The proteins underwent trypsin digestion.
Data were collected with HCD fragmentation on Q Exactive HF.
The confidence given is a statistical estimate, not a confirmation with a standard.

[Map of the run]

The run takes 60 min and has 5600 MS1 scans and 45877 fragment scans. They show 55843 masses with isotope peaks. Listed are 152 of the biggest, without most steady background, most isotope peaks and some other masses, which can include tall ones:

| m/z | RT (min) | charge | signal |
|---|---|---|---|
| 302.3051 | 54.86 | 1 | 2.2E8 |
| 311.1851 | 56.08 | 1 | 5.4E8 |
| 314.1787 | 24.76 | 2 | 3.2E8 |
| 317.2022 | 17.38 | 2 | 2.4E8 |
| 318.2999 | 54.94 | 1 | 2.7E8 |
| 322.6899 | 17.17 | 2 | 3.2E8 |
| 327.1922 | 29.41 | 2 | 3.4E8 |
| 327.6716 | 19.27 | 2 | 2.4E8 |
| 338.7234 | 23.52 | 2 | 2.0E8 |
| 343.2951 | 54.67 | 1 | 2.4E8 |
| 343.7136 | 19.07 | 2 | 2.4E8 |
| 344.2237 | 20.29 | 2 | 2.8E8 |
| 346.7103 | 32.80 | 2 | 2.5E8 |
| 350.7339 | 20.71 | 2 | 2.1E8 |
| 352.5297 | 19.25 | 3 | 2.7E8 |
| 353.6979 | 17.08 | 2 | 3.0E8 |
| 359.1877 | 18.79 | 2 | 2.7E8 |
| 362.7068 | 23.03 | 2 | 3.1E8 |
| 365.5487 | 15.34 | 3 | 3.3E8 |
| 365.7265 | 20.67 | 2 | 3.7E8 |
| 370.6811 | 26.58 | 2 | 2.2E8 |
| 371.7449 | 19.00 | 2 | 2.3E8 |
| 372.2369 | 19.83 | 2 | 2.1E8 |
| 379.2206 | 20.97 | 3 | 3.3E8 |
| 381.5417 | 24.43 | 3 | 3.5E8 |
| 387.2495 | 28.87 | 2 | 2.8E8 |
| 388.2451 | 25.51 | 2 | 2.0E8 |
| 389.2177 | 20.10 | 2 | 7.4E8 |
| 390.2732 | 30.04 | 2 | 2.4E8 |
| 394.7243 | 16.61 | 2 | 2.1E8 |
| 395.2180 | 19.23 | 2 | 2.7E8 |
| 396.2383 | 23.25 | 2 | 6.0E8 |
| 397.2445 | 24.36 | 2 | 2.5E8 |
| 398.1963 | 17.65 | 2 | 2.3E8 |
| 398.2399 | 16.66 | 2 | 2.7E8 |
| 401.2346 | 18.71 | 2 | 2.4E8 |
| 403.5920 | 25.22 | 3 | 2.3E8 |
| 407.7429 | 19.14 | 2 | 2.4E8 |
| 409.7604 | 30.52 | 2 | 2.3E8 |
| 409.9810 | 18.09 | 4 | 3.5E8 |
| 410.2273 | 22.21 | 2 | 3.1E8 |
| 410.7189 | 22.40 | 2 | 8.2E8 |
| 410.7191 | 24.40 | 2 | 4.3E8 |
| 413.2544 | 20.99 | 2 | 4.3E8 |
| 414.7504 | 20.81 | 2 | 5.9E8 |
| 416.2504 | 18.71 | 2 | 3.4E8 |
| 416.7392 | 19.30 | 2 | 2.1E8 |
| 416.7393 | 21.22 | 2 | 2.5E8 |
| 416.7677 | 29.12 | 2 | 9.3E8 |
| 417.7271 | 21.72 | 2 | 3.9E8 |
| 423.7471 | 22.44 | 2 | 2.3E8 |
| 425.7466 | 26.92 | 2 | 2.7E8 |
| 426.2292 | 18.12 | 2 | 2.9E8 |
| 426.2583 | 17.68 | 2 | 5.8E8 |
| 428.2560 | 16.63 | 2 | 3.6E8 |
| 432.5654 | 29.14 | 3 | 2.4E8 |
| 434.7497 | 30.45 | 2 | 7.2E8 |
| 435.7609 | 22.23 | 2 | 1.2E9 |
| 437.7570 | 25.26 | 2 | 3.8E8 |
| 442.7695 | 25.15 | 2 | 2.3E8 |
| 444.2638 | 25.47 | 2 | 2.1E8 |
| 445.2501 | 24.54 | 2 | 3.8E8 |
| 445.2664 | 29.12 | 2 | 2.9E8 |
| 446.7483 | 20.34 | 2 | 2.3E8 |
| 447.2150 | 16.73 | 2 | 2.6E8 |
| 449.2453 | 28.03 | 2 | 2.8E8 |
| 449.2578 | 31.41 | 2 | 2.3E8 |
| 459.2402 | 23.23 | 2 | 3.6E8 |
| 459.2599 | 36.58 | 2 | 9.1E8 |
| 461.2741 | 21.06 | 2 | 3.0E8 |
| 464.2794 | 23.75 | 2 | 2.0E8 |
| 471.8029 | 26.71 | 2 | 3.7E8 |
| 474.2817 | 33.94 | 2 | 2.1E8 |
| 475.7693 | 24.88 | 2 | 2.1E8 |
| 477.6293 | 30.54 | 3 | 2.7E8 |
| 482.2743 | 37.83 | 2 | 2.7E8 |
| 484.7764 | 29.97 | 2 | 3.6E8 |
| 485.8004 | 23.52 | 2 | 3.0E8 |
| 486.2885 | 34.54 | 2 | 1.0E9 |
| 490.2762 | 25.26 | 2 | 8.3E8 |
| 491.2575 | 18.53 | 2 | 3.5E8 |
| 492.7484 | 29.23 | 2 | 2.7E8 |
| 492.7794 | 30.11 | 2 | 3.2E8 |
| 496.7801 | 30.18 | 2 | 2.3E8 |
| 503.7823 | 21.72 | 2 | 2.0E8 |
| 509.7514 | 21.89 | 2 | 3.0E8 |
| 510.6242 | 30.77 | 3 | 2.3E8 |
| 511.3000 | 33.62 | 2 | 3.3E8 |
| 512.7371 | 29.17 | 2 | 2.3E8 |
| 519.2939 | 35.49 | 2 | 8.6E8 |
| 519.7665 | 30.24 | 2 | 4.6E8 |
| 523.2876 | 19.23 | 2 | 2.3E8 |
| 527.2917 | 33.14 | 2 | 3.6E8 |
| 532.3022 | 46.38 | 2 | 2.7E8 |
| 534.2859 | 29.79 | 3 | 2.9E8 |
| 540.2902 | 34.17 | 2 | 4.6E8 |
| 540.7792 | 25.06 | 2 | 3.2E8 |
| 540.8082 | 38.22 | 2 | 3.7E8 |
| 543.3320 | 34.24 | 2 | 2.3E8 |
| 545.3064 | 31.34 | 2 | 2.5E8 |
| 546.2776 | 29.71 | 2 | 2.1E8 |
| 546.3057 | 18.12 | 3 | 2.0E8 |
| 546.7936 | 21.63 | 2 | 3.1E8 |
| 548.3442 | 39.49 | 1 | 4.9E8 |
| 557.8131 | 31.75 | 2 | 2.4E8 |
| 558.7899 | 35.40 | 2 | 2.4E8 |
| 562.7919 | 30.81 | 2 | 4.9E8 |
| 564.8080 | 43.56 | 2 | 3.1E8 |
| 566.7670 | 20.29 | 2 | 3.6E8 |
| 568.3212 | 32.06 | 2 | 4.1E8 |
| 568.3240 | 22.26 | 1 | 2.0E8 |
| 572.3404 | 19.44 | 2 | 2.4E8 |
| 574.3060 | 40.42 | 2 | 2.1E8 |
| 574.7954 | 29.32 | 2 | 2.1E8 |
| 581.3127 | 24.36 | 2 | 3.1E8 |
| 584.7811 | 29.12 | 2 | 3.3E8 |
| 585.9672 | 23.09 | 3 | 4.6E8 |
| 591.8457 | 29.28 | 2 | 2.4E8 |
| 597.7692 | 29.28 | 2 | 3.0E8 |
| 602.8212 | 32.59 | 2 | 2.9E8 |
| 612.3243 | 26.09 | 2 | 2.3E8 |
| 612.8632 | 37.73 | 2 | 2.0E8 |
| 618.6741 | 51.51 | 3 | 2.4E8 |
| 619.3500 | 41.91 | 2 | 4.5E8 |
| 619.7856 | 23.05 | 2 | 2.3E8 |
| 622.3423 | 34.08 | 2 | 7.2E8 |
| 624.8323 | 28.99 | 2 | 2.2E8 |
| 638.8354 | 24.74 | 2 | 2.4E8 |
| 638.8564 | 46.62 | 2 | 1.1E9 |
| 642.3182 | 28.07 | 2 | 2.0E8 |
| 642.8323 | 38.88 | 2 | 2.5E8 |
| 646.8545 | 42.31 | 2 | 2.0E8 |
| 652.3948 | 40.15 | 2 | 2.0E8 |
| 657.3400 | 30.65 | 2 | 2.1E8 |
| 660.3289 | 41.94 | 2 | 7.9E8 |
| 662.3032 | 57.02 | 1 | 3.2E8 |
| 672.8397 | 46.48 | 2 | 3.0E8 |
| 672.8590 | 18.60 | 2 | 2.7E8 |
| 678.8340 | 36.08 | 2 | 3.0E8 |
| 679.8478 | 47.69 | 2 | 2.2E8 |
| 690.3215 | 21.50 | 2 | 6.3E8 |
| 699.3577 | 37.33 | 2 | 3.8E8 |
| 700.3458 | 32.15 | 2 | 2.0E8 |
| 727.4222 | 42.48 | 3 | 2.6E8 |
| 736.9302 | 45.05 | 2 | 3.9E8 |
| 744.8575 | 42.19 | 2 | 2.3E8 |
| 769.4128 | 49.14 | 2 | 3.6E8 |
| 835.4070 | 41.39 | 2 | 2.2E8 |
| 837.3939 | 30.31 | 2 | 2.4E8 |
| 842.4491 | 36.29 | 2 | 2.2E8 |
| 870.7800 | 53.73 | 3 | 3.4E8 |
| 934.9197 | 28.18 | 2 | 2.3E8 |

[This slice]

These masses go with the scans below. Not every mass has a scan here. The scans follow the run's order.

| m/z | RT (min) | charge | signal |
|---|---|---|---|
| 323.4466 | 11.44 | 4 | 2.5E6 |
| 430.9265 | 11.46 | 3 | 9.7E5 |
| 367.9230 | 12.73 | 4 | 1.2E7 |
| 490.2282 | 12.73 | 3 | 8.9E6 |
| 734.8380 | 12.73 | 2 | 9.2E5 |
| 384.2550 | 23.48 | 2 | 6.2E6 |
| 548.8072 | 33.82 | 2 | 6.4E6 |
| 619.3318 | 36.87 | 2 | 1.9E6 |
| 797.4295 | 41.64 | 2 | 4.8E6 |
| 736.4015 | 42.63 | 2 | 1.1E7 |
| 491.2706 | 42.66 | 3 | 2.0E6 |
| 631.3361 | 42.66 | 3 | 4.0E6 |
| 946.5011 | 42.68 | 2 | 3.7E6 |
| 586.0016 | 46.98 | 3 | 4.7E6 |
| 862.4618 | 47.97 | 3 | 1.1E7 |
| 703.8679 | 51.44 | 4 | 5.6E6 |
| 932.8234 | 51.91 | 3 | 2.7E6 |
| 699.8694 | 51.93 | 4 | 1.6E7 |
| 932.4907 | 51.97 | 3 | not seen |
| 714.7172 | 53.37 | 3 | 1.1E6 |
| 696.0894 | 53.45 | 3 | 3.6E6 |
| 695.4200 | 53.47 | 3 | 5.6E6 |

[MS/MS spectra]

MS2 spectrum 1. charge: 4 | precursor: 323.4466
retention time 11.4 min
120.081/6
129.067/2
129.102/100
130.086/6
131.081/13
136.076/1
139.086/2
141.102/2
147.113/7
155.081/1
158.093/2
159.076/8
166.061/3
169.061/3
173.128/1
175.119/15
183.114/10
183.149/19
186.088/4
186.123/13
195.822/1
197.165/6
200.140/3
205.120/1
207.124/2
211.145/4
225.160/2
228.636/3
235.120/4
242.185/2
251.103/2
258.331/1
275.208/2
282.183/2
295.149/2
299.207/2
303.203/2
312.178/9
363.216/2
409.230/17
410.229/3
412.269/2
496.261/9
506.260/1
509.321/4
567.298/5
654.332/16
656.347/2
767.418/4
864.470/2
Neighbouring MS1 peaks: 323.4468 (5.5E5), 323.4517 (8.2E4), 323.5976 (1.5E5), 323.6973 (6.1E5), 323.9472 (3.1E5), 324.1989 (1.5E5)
Peptide: KLGKPISASPHR (99%)
Fragment ions: [(175.119, "y1 +R"), (312.178, "y2 +H"), (409.230, "y3 +P"), (205.120, "y3++"), (496.261, "y4 +S"), (567.298, "y5 +A"), (654.332, "y6 +S"), (767.418, "y7 +I"), (864.470, "y8 +P"), (242.185, "b2 +KL"), (299.207, "b3 +G"), (158.093, "y1-NH3"), (295.149, "y2-NH3"), (225.160, "b2-NH3"), (282.183, "b3-NH3"), (141.102, "b3-H2O++")]

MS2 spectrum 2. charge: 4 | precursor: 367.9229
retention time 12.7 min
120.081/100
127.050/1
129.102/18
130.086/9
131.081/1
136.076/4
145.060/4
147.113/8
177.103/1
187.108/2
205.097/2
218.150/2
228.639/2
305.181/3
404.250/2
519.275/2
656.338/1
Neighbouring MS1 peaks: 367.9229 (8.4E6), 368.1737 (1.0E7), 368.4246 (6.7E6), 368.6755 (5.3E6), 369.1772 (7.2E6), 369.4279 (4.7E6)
Peptide: FGSDDKYHDVSAK (99%)
Fragment ions: [(147.113, "y1 +K"), (218.150, "y2 +A"), (305.181, "y3 +S"), (404.250, "y4 +V"), (519.275, "y5 +D"), (656.338, "y6 +H"), (205.097, "b2 +FG"), (129.102, "y1-H2O"), (130.086, "y1-NH3"), (177.103, "a2"), (127.050, "internal-GS-H2O"), (145.060, "internal-GS"), (187.108, "internal-VS"), (120.081, "imm F"), (136.076, "imm Y")]

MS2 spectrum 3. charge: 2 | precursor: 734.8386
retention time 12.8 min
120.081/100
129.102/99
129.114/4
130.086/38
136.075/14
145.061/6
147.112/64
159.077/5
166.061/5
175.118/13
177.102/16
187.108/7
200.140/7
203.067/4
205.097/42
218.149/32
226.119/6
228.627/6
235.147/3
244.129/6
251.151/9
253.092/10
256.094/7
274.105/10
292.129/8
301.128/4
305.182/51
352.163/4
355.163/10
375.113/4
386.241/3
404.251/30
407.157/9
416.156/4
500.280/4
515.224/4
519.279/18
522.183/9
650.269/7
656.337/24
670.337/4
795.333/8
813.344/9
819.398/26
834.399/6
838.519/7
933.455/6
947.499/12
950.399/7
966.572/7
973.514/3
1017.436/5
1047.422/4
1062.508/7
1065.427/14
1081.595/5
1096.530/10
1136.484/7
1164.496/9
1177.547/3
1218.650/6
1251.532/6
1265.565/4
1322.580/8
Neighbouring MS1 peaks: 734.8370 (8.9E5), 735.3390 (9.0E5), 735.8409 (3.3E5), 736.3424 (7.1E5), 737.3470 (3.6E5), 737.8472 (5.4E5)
The same neutral mass as scan 2, at another charge and at about the same time. The peaks in common include that scan's b2, y1, y2, y3, y4, y5 and y6.
Peptide: FGSDDKYHDVSAK (99%)
Fragment ions: [(147.112, "y1 +K"), (218.149, "y2 +A"), (305.182, "y3 +S"), (404.251, "y4 +V"), (519.279, "y5 +D"), (656.337, "y6 +H"), (819.398, "y7 +Y"), (947.499, "y8 +K"), (1062.508, "y9 +D"), (1177.547, "y10 +D"), (205.097, "b2 +FG"), (292.129, "b3 +S"), (407.157, "b4 +D"), (522.183, "b5 +D"), (650.269, "b6 +K"), (813.344, "b7 +Y"), (950.399, "b8 +H"), (1065.427, "b9 +D"), (1164.496, "b10 +V"), (1251.532, "b11 +S"), (1322.580, "b12 +A"), (129.102, "y1-H2O"), (130.086, "y1-NH3"), (200.140, "y2-H2O"), (386.241, "y4-H2O"), (795.333, "b7-H2O"), (1047.422, "b9-H2O"), (177.102, "a2"), (145.061, "internal-GS"), (159.077, "internal-SA"), (187.108, "internal-VS"), (203.067, "internal-SD"), (244.129, "internal-DK"), (253.092, "internal-HD"), (301.128, "internal-YH"), (352.163, "internal-HDV"), (375.113, "internal-GSDD"), (416.156, "internal-YHD"), (515.224, "internal-YHDV"), (120.081, "imm F"), (136.075, "imm Y")]

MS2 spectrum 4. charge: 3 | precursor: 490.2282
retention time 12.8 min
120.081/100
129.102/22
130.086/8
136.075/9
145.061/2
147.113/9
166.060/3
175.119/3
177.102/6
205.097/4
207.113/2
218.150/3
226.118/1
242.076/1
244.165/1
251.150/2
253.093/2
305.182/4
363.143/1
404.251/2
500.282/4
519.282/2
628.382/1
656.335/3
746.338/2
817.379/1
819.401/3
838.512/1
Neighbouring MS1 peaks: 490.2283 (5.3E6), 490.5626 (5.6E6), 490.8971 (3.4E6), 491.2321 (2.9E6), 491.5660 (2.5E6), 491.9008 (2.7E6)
Same neutral mass as scan 3, at another charge and at about the same time. The peaks in common include that scan's b2, y1, y2, y3, y4, y5, y6 and y7.
Peptide: FGSDDKYHDVSAK (99%)
Fragment ions: [(147.113, "y1 +K"), (218.150, "y2 +A"), (305.182, "y3 +S"), (404.251, "y4 +V"), (519.282, "y5 +D"), (656.335, "y6 +H"), (819.401, "y7 +Y"), (205.097, "b2 +FG"), (129.102, "y1-H2O"), (130.086, "y1-NH3"), (177.102, "a2"), (145.061, "internal-GS"), (253.093, "internal-HD"), (120.081, "imm F"), (136.075, "imm Y")]

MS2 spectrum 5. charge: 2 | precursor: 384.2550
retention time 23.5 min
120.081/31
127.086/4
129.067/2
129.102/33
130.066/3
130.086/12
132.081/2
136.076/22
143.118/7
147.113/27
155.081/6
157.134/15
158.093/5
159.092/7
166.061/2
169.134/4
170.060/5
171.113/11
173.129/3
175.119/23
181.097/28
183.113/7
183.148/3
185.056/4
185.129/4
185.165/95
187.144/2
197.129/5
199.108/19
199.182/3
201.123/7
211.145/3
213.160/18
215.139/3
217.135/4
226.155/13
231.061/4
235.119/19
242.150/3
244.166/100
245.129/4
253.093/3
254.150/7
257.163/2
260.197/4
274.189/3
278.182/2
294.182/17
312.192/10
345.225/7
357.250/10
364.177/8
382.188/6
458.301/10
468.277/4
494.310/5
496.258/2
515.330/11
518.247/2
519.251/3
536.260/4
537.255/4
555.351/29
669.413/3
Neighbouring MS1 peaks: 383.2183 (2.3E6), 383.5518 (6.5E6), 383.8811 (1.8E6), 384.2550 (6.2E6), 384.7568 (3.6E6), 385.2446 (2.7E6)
Peptide: VLPTIPK (70%)
Fragment ions: [(147.113, "y1 +K"), (244.166, "y2 +P"), (357.250, "y3 +I"), (458.301, "y4 +T"), (555.351, "y5 +P"), (278.182, "y5++"), (213.160, "b2 +VL"), (129.102, "y1-H2O"), (130.086, "y1-NH3"), (226.155, "y2-H2O"), (185.165, "a2"), (171.113, "internal-PT-CO"), (181.097, "internal-PT-H2O"), (183.148, "internal-LP-CO"), (187.144, "internal-TI-CO"), (197.129, "internal-TI-H2O"), (199.108, "internal-PT"), (211.145, "internal-LP"), (215.139, "internal-TI"), (294.182, "internal-LPT-H2O"), (312.192, "internal-LPT")]
Further peaks fit a co-eluting peptide: HPFPGPGLAVR (3+, m/z 383.22): y1 175.119, b2 235.119, y2 274.189, y3 345.225, b3 382.188, y5 515.330, b5 536.260

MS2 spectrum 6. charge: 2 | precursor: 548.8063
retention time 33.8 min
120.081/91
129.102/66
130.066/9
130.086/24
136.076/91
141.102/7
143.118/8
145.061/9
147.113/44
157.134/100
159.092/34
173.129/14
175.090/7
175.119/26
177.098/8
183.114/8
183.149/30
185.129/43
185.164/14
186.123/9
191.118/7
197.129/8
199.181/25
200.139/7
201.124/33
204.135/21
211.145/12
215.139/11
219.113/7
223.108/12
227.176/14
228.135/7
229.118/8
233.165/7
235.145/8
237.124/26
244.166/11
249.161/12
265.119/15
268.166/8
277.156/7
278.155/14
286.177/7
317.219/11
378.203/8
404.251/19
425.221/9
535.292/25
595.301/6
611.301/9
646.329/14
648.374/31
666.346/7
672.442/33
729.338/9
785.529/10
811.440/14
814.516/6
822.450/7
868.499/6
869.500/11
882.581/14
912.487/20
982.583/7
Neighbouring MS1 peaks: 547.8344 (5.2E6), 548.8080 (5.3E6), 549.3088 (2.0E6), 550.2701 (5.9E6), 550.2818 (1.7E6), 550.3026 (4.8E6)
Peptide: ALTYIMSLGK (99%)
Fragment ions: [(147.113, "y1 +K"), (204.135, "y2 +G"), (317.219, "y3 +L"), (404.251, "y4 +S"), (535.292, "y5 +M"), (648.374, "y6 +I"), (811.440, "y7 +Y"), (912.487, "y8 +T"), (185.129, "b2 +AL"), (286.177, "b3 +T"), (129.102, "y1-H2O"), (130.086, "y1-NH3"), (186.123, "y2-H2O"), (268.166, "b3-H2O"), (157.134, "a2"), (378.203, "internal-LTY"), (136.076, "imm Y")]

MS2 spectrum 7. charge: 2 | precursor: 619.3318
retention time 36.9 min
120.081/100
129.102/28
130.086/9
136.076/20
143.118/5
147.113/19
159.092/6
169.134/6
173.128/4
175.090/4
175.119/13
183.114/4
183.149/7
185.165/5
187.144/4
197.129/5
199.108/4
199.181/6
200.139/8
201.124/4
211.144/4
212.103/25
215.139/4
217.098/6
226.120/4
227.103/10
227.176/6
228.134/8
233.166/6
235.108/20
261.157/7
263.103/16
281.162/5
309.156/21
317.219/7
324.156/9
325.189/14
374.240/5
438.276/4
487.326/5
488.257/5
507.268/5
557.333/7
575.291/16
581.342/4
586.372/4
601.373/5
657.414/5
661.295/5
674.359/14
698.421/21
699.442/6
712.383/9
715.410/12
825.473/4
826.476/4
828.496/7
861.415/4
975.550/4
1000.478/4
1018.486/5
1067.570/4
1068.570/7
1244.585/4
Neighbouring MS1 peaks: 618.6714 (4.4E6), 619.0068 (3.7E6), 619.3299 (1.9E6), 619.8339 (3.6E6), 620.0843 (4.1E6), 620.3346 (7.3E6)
Peptide: FDFLNNAVGIK (99%)
Fragment ions: [(147.113, "y1 +K"), (317.219, "y3 +GI"), (487.326, "y5 +AV"), (601.373, "y6 +N"), (715.410, "y7 +N"), (828.496, "y8 +L"), (263.103, "b2 +FD"), (129.102, "y1-H2O"), (130.086, "y1-NH3"), (235.108, "a2"), (228.134, "internal-AVG"), (120.081, "imm F")]

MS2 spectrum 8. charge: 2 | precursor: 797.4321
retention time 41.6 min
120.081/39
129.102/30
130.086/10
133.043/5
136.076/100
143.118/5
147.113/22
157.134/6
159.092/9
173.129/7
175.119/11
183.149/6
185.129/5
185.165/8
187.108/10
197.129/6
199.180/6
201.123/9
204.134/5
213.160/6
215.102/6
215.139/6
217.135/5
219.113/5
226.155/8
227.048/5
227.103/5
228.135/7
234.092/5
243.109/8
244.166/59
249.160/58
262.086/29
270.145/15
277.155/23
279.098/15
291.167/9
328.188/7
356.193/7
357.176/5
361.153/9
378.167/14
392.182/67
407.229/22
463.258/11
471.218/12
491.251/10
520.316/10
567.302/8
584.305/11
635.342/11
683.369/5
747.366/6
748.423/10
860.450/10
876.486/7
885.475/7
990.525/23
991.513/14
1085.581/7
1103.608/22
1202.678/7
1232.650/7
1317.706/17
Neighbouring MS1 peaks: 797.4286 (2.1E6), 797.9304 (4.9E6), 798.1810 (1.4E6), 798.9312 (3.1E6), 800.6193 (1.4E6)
Peptide: IYDVLNQLDLYPK (99%)
Fragment ions: [(147.113, "y1 +K"), (244.166, "y2 +P"), (407.229, "y3 +Y"), (520.316, "y4 +L"), (635.342, "y5 +D"), (748.423, "y6 +L"), (876.486, "y7 +Q"), (990.525, "y8 +N"), (1103.608, "y9 +L"), (1202.678, "y10 +V"), (1317.706, "y11 +D"), (277.155, "b2 +IY"), (392.182, "b3 +D"), (491.251, "b4 +V"), (129.102, "y1-H2O"), (130.086, "y1-NH3"), (226.155, "y2-H2O"), (249.160, "a2"), (463.258, "a4"), (185.165, "internal-VL-CO"), (187.108, "internal-DV-CO"), (213.160, "internal-VL"), (215.102, "internal-DV"), (228.135, "internal-LN"), (243.109, "internal-NQ"), (279.098, "internal-YD"), (328.188, "internal-DVL"), (356.193, "internal-LNQ"), (357.176, "internal-QLD"), (378.167, "internal-YDV"), (471.218, "internal-NQLD"), (136.076, "imm Y")]

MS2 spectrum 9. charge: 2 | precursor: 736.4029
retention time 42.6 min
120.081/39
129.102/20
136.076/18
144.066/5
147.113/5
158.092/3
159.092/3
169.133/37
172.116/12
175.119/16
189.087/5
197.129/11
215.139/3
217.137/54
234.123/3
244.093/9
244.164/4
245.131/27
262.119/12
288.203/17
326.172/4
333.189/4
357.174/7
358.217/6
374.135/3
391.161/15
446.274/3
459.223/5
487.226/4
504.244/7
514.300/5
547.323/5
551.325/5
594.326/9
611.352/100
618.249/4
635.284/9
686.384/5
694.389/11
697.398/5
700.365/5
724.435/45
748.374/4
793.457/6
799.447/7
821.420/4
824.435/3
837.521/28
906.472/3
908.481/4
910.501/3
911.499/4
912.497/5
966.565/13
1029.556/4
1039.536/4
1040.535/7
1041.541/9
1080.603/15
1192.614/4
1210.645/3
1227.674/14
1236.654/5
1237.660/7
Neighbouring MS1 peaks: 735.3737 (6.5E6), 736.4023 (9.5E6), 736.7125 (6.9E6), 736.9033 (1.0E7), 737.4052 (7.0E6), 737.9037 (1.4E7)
Peptide: MIFNEILPPEIR (99%)
Fragment ions: [(175.119, "y1 +R"), (288.203, "y2 +I"), (514.300, "y4 +PE"), (611.352, "y5 +P"), (724.435, "y6 +L"), (837.521, "y7 +I"), (966.565, "y8 +E"), (1080.603, "y9 +N"), (1227.674, "y10 +F"), (245.131, "b2 +MI"), (635.284, "b5 +FNE"), (748.374, "b6 +I"), (158.092, "y1-NH3"), (594.326, "y5-NH3"), (1210.645, "y10-NH3"), (217.137, "a2"), (234.123, "internal-FN-CO"), (244.093, "internal-NE"), (262.119, "internal-FN"), (391.161, "internal-FNE"), (504.244, "internal-IFNE"), (120.081, "imm F")]

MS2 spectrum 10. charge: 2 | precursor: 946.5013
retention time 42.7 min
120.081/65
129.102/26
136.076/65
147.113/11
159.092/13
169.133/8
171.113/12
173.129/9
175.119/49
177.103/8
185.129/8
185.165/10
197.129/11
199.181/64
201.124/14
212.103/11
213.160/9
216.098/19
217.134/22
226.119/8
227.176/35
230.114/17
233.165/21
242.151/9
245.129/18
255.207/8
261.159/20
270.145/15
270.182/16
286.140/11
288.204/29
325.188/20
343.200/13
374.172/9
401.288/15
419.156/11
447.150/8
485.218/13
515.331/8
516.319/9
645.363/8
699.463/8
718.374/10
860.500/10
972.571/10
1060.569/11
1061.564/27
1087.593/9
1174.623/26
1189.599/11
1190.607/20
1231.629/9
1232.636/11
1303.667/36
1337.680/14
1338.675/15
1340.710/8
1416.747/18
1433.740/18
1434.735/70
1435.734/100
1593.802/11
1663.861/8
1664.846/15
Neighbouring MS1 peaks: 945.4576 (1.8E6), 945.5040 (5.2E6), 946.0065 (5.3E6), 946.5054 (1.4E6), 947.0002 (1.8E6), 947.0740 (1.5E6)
Peptide: FLSQIESDC[Carbamidomethyl]LALLQVR (99%)
Fragment ions: [(175.119, "y1 +R"), (515.331, "y4 +LQV"), (972.571, "y8"), (1087.593, "y9 +D"), (1174.623, "y10 +S"), (1303.667, "y11 +E"), (1416.747, "y12 +I"), (261.159, "b2 +FL"), (718.374, "b6"), (233.165, "a2"), (120.081, "imm F")]

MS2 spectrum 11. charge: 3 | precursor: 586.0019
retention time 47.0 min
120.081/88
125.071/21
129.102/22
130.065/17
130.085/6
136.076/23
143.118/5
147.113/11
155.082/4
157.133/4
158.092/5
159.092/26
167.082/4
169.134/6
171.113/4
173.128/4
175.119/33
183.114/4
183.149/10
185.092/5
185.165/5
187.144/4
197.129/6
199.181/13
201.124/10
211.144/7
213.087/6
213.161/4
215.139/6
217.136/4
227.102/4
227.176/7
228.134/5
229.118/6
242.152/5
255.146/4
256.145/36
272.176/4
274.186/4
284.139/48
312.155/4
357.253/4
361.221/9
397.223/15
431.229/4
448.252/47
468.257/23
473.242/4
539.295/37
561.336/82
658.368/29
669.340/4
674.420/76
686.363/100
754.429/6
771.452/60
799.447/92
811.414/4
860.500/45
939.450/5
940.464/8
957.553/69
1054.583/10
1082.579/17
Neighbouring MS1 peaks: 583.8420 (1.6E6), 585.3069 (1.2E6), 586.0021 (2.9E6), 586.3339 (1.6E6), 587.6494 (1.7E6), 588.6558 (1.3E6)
Peptide: RPVDAFLPWLLSSVR (99%)
Fragment ions: [(175.119, "y1 +R"), (274.186, "y2 +V"), (361.221, "y3 +S"), (448.252, "y4 +S"), (561.336, "y5 +L"), (674.420, "y6 +L"), (860.500, "y7 +W"), (957.553, "y8 +P"), (468.257, "b4"), (539.295, "b5 +A"), (686.363, "b6 +F"), (799.447, "b7 +L"), (1082.579, "b9 +PW"), (158.092, "y1-NH3"), (431.229, "y4-NH3"), (669.340, "b6-NH3"), (658.368, "a6"), (771.452, "a7"), (1054.583, "a9"), (169.134, "internal-PV-CO"), (173.128, "internal-LS-CO"), (183.114, "internal-LS-H2O"), (183.149, "internal-LP-CO"), (197.129, "internal-PV"), (199.181, "internal-LL-CO"), (201.124, "internal-LS"), (211.144, "internal-LP"), (227.176, "internal-LL"), (256.145, "internal-PW-CO"), (284.139, "internal-PW"), (312.155, "internal-PVD"), (397.223, "internal-LPW"), (120.081, "imm F"), (159.092, "imm W")]

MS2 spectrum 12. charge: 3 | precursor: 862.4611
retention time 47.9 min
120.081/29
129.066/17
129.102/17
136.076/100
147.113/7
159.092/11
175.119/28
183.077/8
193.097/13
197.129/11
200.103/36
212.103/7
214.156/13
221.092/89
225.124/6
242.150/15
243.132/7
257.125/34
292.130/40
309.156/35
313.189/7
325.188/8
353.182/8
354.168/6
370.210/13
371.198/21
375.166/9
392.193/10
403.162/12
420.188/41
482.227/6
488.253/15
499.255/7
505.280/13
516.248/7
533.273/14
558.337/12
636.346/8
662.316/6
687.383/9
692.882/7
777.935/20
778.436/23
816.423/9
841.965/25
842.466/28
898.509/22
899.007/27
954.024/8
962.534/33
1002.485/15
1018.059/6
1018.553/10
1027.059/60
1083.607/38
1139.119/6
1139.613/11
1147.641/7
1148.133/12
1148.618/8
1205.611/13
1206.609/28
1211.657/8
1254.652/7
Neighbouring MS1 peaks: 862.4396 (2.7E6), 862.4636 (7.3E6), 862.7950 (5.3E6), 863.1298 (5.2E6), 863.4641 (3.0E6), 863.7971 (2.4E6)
Peptide: YGAQLEQLQGLILRGEEELAQAR (99%)
Fragment ions: [(175.119, "y1 +R"), (558.337, "y5"), (687.383, "y6 +E"), (816.423, "y7 +E"), (1002.485, "y9 +GE"), (636.346, "y11++ +LR"), (692.882, "y12++ +I"), (777.935, "y14++ +GL"), (841.965, "y15++ +Q"), (898.509, "y16++ +L"), (962.534, "y17++ +Q"), (1027.059, "y18++ +E"), (1083.607, "y19++ +L"), (1211.657, "y22++ +GAQ"), (221.092, "b2 +YG"), (292.130, "b3 +A"), (420.188, "b4 +Q"), (533.273, "b5 +L"), (662.316, "b6 +E"), (1254.652, "y11-NH3"), (954.024, "y17-NH3++"), (1018.059, "y18-H2O++"), (1018.553, "y18-NH3++"), (1139.119, "y20-NH3++"), (403.162, "b4-NH3"), (516.248, "b5-NH3"), (193.097, "a2"), (392.193, "a4"), (505.280, "a5"), (129.066, "internal-GA"), (200.103, "internal-AQ"), (214.156, "internal-QL-CO"), (225.124, "internal-LE-H2O"), (242.150, "internal-QL"), (243.132, "internal-LE"), (257.125, "internal-GAQ"), (313.189, "internal-AQL"), (370.210, "internal-QLQ"), (499.255, "internal-QLEQ"), (136.076, "imm Y"), (778.436, "y14++ M+1"), (842.466, "y15++ M+1"), (899.007, "y16++ M+1"), (1139.613, "y20-NH3++ M+1")]

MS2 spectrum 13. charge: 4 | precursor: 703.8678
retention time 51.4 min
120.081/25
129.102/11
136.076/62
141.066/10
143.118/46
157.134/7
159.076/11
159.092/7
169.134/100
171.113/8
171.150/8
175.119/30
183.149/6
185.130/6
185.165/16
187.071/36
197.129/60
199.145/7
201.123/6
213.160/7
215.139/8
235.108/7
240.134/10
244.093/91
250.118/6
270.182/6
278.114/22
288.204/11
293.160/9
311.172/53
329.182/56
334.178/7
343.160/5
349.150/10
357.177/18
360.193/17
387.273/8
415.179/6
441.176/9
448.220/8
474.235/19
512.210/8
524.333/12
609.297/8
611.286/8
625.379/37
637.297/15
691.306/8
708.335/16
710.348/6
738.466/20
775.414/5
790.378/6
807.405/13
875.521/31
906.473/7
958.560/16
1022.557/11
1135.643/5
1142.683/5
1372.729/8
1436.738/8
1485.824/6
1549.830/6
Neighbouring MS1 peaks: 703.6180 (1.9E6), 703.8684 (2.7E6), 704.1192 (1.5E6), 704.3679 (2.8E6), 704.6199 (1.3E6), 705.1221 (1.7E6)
Peptide: ADGIPVYNYAVVIDDALM[Oxidation]HITHVIR as its M+1 isotope (98%)
Fragment ions: [(175.119, "y1 +R"), (288.204, "y2 +I"), (387.273, "y3 +V"), (524.333, "y4 +H"), (625.379, "y5 +T"), (738.466, "y6 +I"), (875.521, "y7 +H"), (1022.557, "y8 +M[Oxidation]"), (1135.643, "y9 +L"), (1436.738, "y12 +DDA"), (1549.830, "y13 +I"), (775.414, "y13++"), (187.071, "b2 +AD"), (244.093, "b3 +G"), (357.177, "b4 +I"), (958.560, "y8-CH4SO"), (1142.683, "y10-CH4SO"), (1372.729, "y12-CH4SO"), (710.348, "y12-NH3++"), (1485.824, "y13-CH4SO"), (159.076, "a2"), (329.182, "a4"), (270.182, "internal-AVV"), (334.178, "internal-YAV"), (349.150, "internal-NYA"), (360.193, "internal-PVY"), (441.176, "internal-YNY"), (448.220, "internal-NYAV"), (474.235, "internal-PVYN"), (637.297, "internal-PVYNY"), (708.335, "internal-PVYNYA"), (136.076, "imm Y")]

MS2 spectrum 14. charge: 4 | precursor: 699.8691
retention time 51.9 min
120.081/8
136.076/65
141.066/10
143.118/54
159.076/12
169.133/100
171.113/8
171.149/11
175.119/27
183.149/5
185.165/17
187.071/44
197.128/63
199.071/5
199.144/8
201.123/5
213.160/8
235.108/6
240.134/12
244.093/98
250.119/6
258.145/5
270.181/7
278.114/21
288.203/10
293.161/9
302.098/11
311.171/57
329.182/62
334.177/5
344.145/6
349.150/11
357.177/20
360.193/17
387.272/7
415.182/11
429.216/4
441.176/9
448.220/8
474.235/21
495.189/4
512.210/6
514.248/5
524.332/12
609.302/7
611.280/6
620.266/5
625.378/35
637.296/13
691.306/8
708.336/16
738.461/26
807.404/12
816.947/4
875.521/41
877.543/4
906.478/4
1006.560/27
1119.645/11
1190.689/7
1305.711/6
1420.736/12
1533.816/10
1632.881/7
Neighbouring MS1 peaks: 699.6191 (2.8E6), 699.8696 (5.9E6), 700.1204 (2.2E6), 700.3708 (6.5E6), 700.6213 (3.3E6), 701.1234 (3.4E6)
Peptide: ADGIPVYNYAVVIDDALMHITHVIR as its M+1 isotope (98%)
Fragment ions: [(175.119, "y1 +R"), (288.203, "y2 +I"), (387.272, "y3 +V"), (524.332, "y4 +H"), (625.378, "y5 +T"), (738.461, "y6 +I"), (875.521, "y7 +H"), (1006.560, "y8 +M"), (1119.645, "y9 +L"), (1190.689, "y10 +A"), (1305.711, "y11 +D"), (1420.736, "y12 +D"), (1533.816, "y13 +I"), (1632.881, "y14 +V"), (816.947, "y14++"), (187.071, "b2 +AD"), (244.093, "b3 +G"), (357.177, "b4 +I"), (159.076, "a2"), (329.182, "a4"), (143.118, "internal-GI-CO"), (169.133, "internal-PV-CO"), (171.113, "internal-GI"), (171.149, "internal-VV-CO"), (185.165, "internal-VI-CO"), (197.128, "internal-PV"), (199.144, "internal-VV"), (213.160, "internal-VI"), (235.108, "internal-YA"), (250.119, "internal-YN-CO"), (270.181, "internal-AVV"), (278.114, "internal-YN"), (302.098, "internal-DDA"), (334.177, "internal-YAV"), (344.145, "internal-IDD"), (349.150, "internal-NYA"), (360.193, "internal-PVY"), (415.182, "internal-IDDA"), (441.176, "internal-YNY"), (448.220, "internal-NYAV"), (474.235, "internal-PVYN"), (512.210, "internal-YNYA"), (637.296, "internal-PVYNY"), (708.336, "internal-PVYNYA"), (136.076, "imm Y")]

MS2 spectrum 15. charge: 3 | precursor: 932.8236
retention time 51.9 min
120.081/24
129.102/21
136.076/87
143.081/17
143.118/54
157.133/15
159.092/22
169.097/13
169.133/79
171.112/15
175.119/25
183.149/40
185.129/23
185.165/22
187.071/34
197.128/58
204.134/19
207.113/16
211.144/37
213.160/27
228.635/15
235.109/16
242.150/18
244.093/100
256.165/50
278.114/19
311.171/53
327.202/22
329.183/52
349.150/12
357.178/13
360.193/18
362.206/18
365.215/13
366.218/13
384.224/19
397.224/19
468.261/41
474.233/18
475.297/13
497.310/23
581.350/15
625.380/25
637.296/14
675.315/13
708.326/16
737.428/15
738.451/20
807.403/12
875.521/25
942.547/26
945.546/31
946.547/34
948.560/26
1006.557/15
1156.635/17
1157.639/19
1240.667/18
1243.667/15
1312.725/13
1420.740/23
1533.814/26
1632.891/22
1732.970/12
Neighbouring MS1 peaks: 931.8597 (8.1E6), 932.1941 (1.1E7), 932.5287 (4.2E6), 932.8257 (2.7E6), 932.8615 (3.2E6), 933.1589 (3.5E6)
Peptide: ADGIPVYNYAVVIDDALMHITHVIR as its M+1 isotope (90%)
Fragment ions: [(175.119, "y1 +R"), (625.380, "y5"), (738.451, "y6 +I"), (875.521, "y7 +H"), (1006.557, "y8 +M"), (1420.740, "y12"), (1533.814, "y13 +I"), (1632.891, "y14 +V"), (187.071, "b2 +AD"), (244.093, "b3 +G"), (357.178, "b4 +I"), (329.183, "a4"), (349.150, "internal-NYA"), (360.193, "internal-PVY"), (474.233, "internal-PVYN"), (637.296, "internal-PVYNY"), (136.076, "imm Y")]

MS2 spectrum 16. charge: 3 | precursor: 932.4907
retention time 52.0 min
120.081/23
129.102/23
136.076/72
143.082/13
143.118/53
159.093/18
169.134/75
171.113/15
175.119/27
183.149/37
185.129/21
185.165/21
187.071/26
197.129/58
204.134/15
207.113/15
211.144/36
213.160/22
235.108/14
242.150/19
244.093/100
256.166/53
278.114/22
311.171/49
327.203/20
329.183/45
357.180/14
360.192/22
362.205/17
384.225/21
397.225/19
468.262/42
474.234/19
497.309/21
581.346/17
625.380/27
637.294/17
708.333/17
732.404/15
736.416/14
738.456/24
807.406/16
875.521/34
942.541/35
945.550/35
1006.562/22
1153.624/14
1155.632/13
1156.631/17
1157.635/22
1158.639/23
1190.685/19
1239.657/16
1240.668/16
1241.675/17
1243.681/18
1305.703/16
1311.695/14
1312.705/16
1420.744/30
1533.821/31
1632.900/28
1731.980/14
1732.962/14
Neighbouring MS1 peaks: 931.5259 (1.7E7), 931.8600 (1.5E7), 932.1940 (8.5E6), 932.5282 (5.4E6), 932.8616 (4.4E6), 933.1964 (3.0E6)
Peptide: ADGIPVYNYAVVIDDALMHITHVIR (99%)
Fragment ions: [(175.119, "y1 +R"), (625.380, "y5"), (738.456, "y6 +I"), (875.521, "y7 +H"), (1006.562, "y8 +M"), (1190.685, "y10 +AL"), (1305.703, "y11 +D"), (1420.744, "y12 +D"), (1533.821, "y13 +I"), (1632.900, "y14 +V"), (187.071, "b2 +AD"), (244.093, "b3 +G"), (357.180, "b4 +I"), (329.183, "a4"), (360.192, "internal-PVY"), (474.234, "internal-PVYN"), (708.333, "internal-PVYNYA"), (136.076, "imm Y")]

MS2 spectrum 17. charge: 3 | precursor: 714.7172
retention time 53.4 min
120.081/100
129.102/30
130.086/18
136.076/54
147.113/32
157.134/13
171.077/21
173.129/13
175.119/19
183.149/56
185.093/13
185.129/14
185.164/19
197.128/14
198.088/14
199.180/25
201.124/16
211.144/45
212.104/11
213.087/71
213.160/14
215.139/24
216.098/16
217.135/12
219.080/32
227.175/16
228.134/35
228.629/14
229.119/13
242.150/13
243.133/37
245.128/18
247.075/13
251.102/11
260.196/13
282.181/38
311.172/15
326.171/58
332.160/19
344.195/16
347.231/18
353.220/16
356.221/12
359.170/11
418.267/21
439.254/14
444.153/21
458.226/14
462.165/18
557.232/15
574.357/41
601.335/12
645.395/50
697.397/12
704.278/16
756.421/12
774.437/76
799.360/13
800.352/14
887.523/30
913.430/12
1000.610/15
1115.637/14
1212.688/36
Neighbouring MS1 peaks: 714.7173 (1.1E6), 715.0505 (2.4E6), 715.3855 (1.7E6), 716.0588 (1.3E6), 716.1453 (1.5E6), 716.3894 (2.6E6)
Peptide: DMNTIELIPDLIEAGVASLK (99%)
Fragment ions: [(147.113, "y1 +K"), (260.196, "y2 +L"), (347.231, "y3 +S"), (418.267, "y4 +A"), (574.357, "y6 +GV"), (645.395, "y7 +A"), (774.437, "y8 +E"), (887.523, "y9 +I"), (1000.610, "y10 +L"), (1115.637, "y11 +D"), (1212.688, "y12 +P"), (247.075, "b2 +DM"), (462.165, "b4 +NT"), (129.102, "y1-H2O"), (130.086, "y1-NH3"), (201.124, "y4-NH3++"), (756.421, "y8-H2O"), (444.153, "b4-H2O"), (799.360, "b7-H2O"), (800.352, "b7-NH3"), (913.430, "b8-NH3"), (219.080, "a2"), (228.134, "internal-AGV"), (326.171, "internal-IPD"), (356.221, "internal-IEL"), (439.254, "internal-LIPD"), (458.226, "internal-NTIE")]

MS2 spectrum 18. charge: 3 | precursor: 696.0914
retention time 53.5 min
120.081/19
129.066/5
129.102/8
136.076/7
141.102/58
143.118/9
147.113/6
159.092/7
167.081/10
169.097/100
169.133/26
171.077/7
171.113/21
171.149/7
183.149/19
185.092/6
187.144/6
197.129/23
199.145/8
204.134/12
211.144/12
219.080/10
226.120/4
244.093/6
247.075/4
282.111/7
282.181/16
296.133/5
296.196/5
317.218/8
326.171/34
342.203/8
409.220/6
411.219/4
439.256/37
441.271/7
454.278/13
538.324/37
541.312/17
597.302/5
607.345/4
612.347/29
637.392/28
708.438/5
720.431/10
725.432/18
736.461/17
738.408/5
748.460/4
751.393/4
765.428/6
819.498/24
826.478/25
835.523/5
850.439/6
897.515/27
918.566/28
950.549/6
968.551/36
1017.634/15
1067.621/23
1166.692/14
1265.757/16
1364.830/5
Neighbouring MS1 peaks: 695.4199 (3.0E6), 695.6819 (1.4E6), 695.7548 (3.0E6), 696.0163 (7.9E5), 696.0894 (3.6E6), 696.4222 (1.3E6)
Peptide: APIPVELVVVVAATLASHLGK as its M+2 isotope (99%)
Fragment ions: [(147.113, "y1 +K"), (204.134, "y2 +G"), (317.218, "y3 +L"), (454.278, "y4 +H"), (541.312, "y5 +S"), (612.347, "y6 +A"), (725.432, "y7 +L"), (826.478, "y8 +T"), (897.515, "y9 +A"), (968.551, "y10 +A"), (1067.621, "y11 +V"), (1166.692, "y12 +V"), (1265.757, "y13 +V"), (1364.830, "y14 +V"), (169.097, "b2 +AP"), (282.181, "b3 +I"), (607.345, "b6 +PVE"), (720.431, "b7 +L"), (819.498, "b8 +V"), (918.566, "b9 +V"), (1017.634, "b10 +V"), (129.102, "y1-H2O"), (950.549, "y10-H2O"), (141.102, "a2"), (143.118, "internal-VA-CO"), (169.133, "internal-PV-CO"), (171.113, "internal-VA"), (171.149, "internal-VV-CO"), (183.149, "internal-PI-CO"), (197.129, "internal-PV"), (199.145, "internal-VV"), (211.144, "internal-PI"), (296.133, "internal-ASH"), (326.171, "internal-PVE"), (342.203, "internal-VEL"), (409.220, "internal-LASH"), (439.256, "internal-IPVE"), (441.271, "internal-VELV"), (538.324, "internal-PVELV"), (637.392, "internal-PVELVV")]

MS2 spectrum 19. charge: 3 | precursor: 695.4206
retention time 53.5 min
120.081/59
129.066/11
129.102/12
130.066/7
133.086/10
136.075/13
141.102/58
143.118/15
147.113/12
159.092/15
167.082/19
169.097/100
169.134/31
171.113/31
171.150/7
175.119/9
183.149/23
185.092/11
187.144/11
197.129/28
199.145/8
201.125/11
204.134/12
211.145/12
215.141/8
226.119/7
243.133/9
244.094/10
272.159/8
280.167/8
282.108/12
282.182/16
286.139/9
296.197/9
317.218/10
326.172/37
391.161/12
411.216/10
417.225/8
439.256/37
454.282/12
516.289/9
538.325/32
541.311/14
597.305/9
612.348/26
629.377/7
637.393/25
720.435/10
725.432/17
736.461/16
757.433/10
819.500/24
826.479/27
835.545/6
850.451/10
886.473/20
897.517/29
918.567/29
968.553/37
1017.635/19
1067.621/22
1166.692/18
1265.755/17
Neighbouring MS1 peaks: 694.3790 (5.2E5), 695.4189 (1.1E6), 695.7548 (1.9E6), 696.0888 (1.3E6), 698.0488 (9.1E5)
Peptide: APIPVELVVVVAATLASHLGK (99%)
Fragment ions: [(147.113, "y1 +K"), (204.134, "y2 +G"), (317.218, "y3 +L"), (454.282, "y4 +H"), (541.311, "y5 +S"), (612.348, "y6 +A"), (725.432, "y7 +L"), (826.479, "y8 +T"), (897.517, "y9 +A"), (968.553, "y10 +A"), (1067.621, "y11 +V"), (1166.692, "y12 +V"), (1265.755, "y13 +V"), (169.097, "b2 +AP"), (282.182, "b3 +I"), (720.435, "b7"), (819.500, "b8 +V"), (918.567, "b9 +V"), (1017.635, "b10 +V"), (129.102, "y1-H2O"), (141.102, "a2"), (143.118, "internal-VA-CO"), (169.134, "internal-PV-CO"), (171.113, "internal-VA"), (171.150, "internal-VV-CO"), (183.149, "internal-PI-CO"), (187.144, "internal-TL-CO"), (197.129, "internal-PV"), (199.145, "internal-VV"), (211.145, "internal-PI"), (215.141, "internal-TL"), (243.133, "internal-EL"), (272.159, "internal-LAS"), (326.172, "internal-PVE"), (439.256, "internal-IPVE"), (538.325, "internal-PVELV"), (637.393, "internal-PVELVV")]

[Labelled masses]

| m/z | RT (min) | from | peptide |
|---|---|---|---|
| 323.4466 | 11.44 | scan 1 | KLGKPISASPHR |
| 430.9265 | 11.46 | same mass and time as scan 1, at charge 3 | KLGKPISASPHR |
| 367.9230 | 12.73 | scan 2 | FGSDDKYHDVSAK |
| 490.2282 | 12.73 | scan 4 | FGSDDKYHDVSAK |
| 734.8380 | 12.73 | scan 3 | FGSDDKYHDVSAK |
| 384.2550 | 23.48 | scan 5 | VLPTIPK (uncertain) |
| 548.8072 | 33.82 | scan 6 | ALTYIMSLGK |
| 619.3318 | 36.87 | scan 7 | FDFLNNAVGIK |
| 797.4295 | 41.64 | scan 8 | IYDVLNQLDLYPK |
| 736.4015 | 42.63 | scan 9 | MIFNEILPPEIR |
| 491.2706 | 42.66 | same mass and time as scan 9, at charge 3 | MIFNEILPPEIR |
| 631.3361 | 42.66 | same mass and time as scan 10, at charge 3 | FLSQIESDC[Carbamidomethyl]LALLQVR |
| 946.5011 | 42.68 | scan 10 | FLSQIESDC[Carbamidomethyl]LALLQVR |
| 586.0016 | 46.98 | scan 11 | RPVDAFLPWLLSSVR |
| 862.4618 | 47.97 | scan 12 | YGAQLEQLQGLILRGEEELAQAR |
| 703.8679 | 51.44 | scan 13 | ADGIPVYNYAVVIDDALM[Oxidation]HITHVIR as its M+1 isotope |
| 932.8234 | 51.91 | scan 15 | ADGIPVYNYAVVIDDALMHITHVIR as its M+1 isotope |
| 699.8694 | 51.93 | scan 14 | ADGIPVYNYAVVIDDALMHITHVIR as its M+1 isotope |
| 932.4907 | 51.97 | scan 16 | ADGIPVYNYAVVIDDALMHITHVIR |
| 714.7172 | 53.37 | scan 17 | DMNTIELIPDLIEAGVASLK |
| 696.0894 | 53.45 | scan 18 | APIPVELVVVVAATLASHLGK as its M+2 isotope |
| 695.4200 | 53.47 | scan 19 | APIPVELVVVVAATLASHLGK |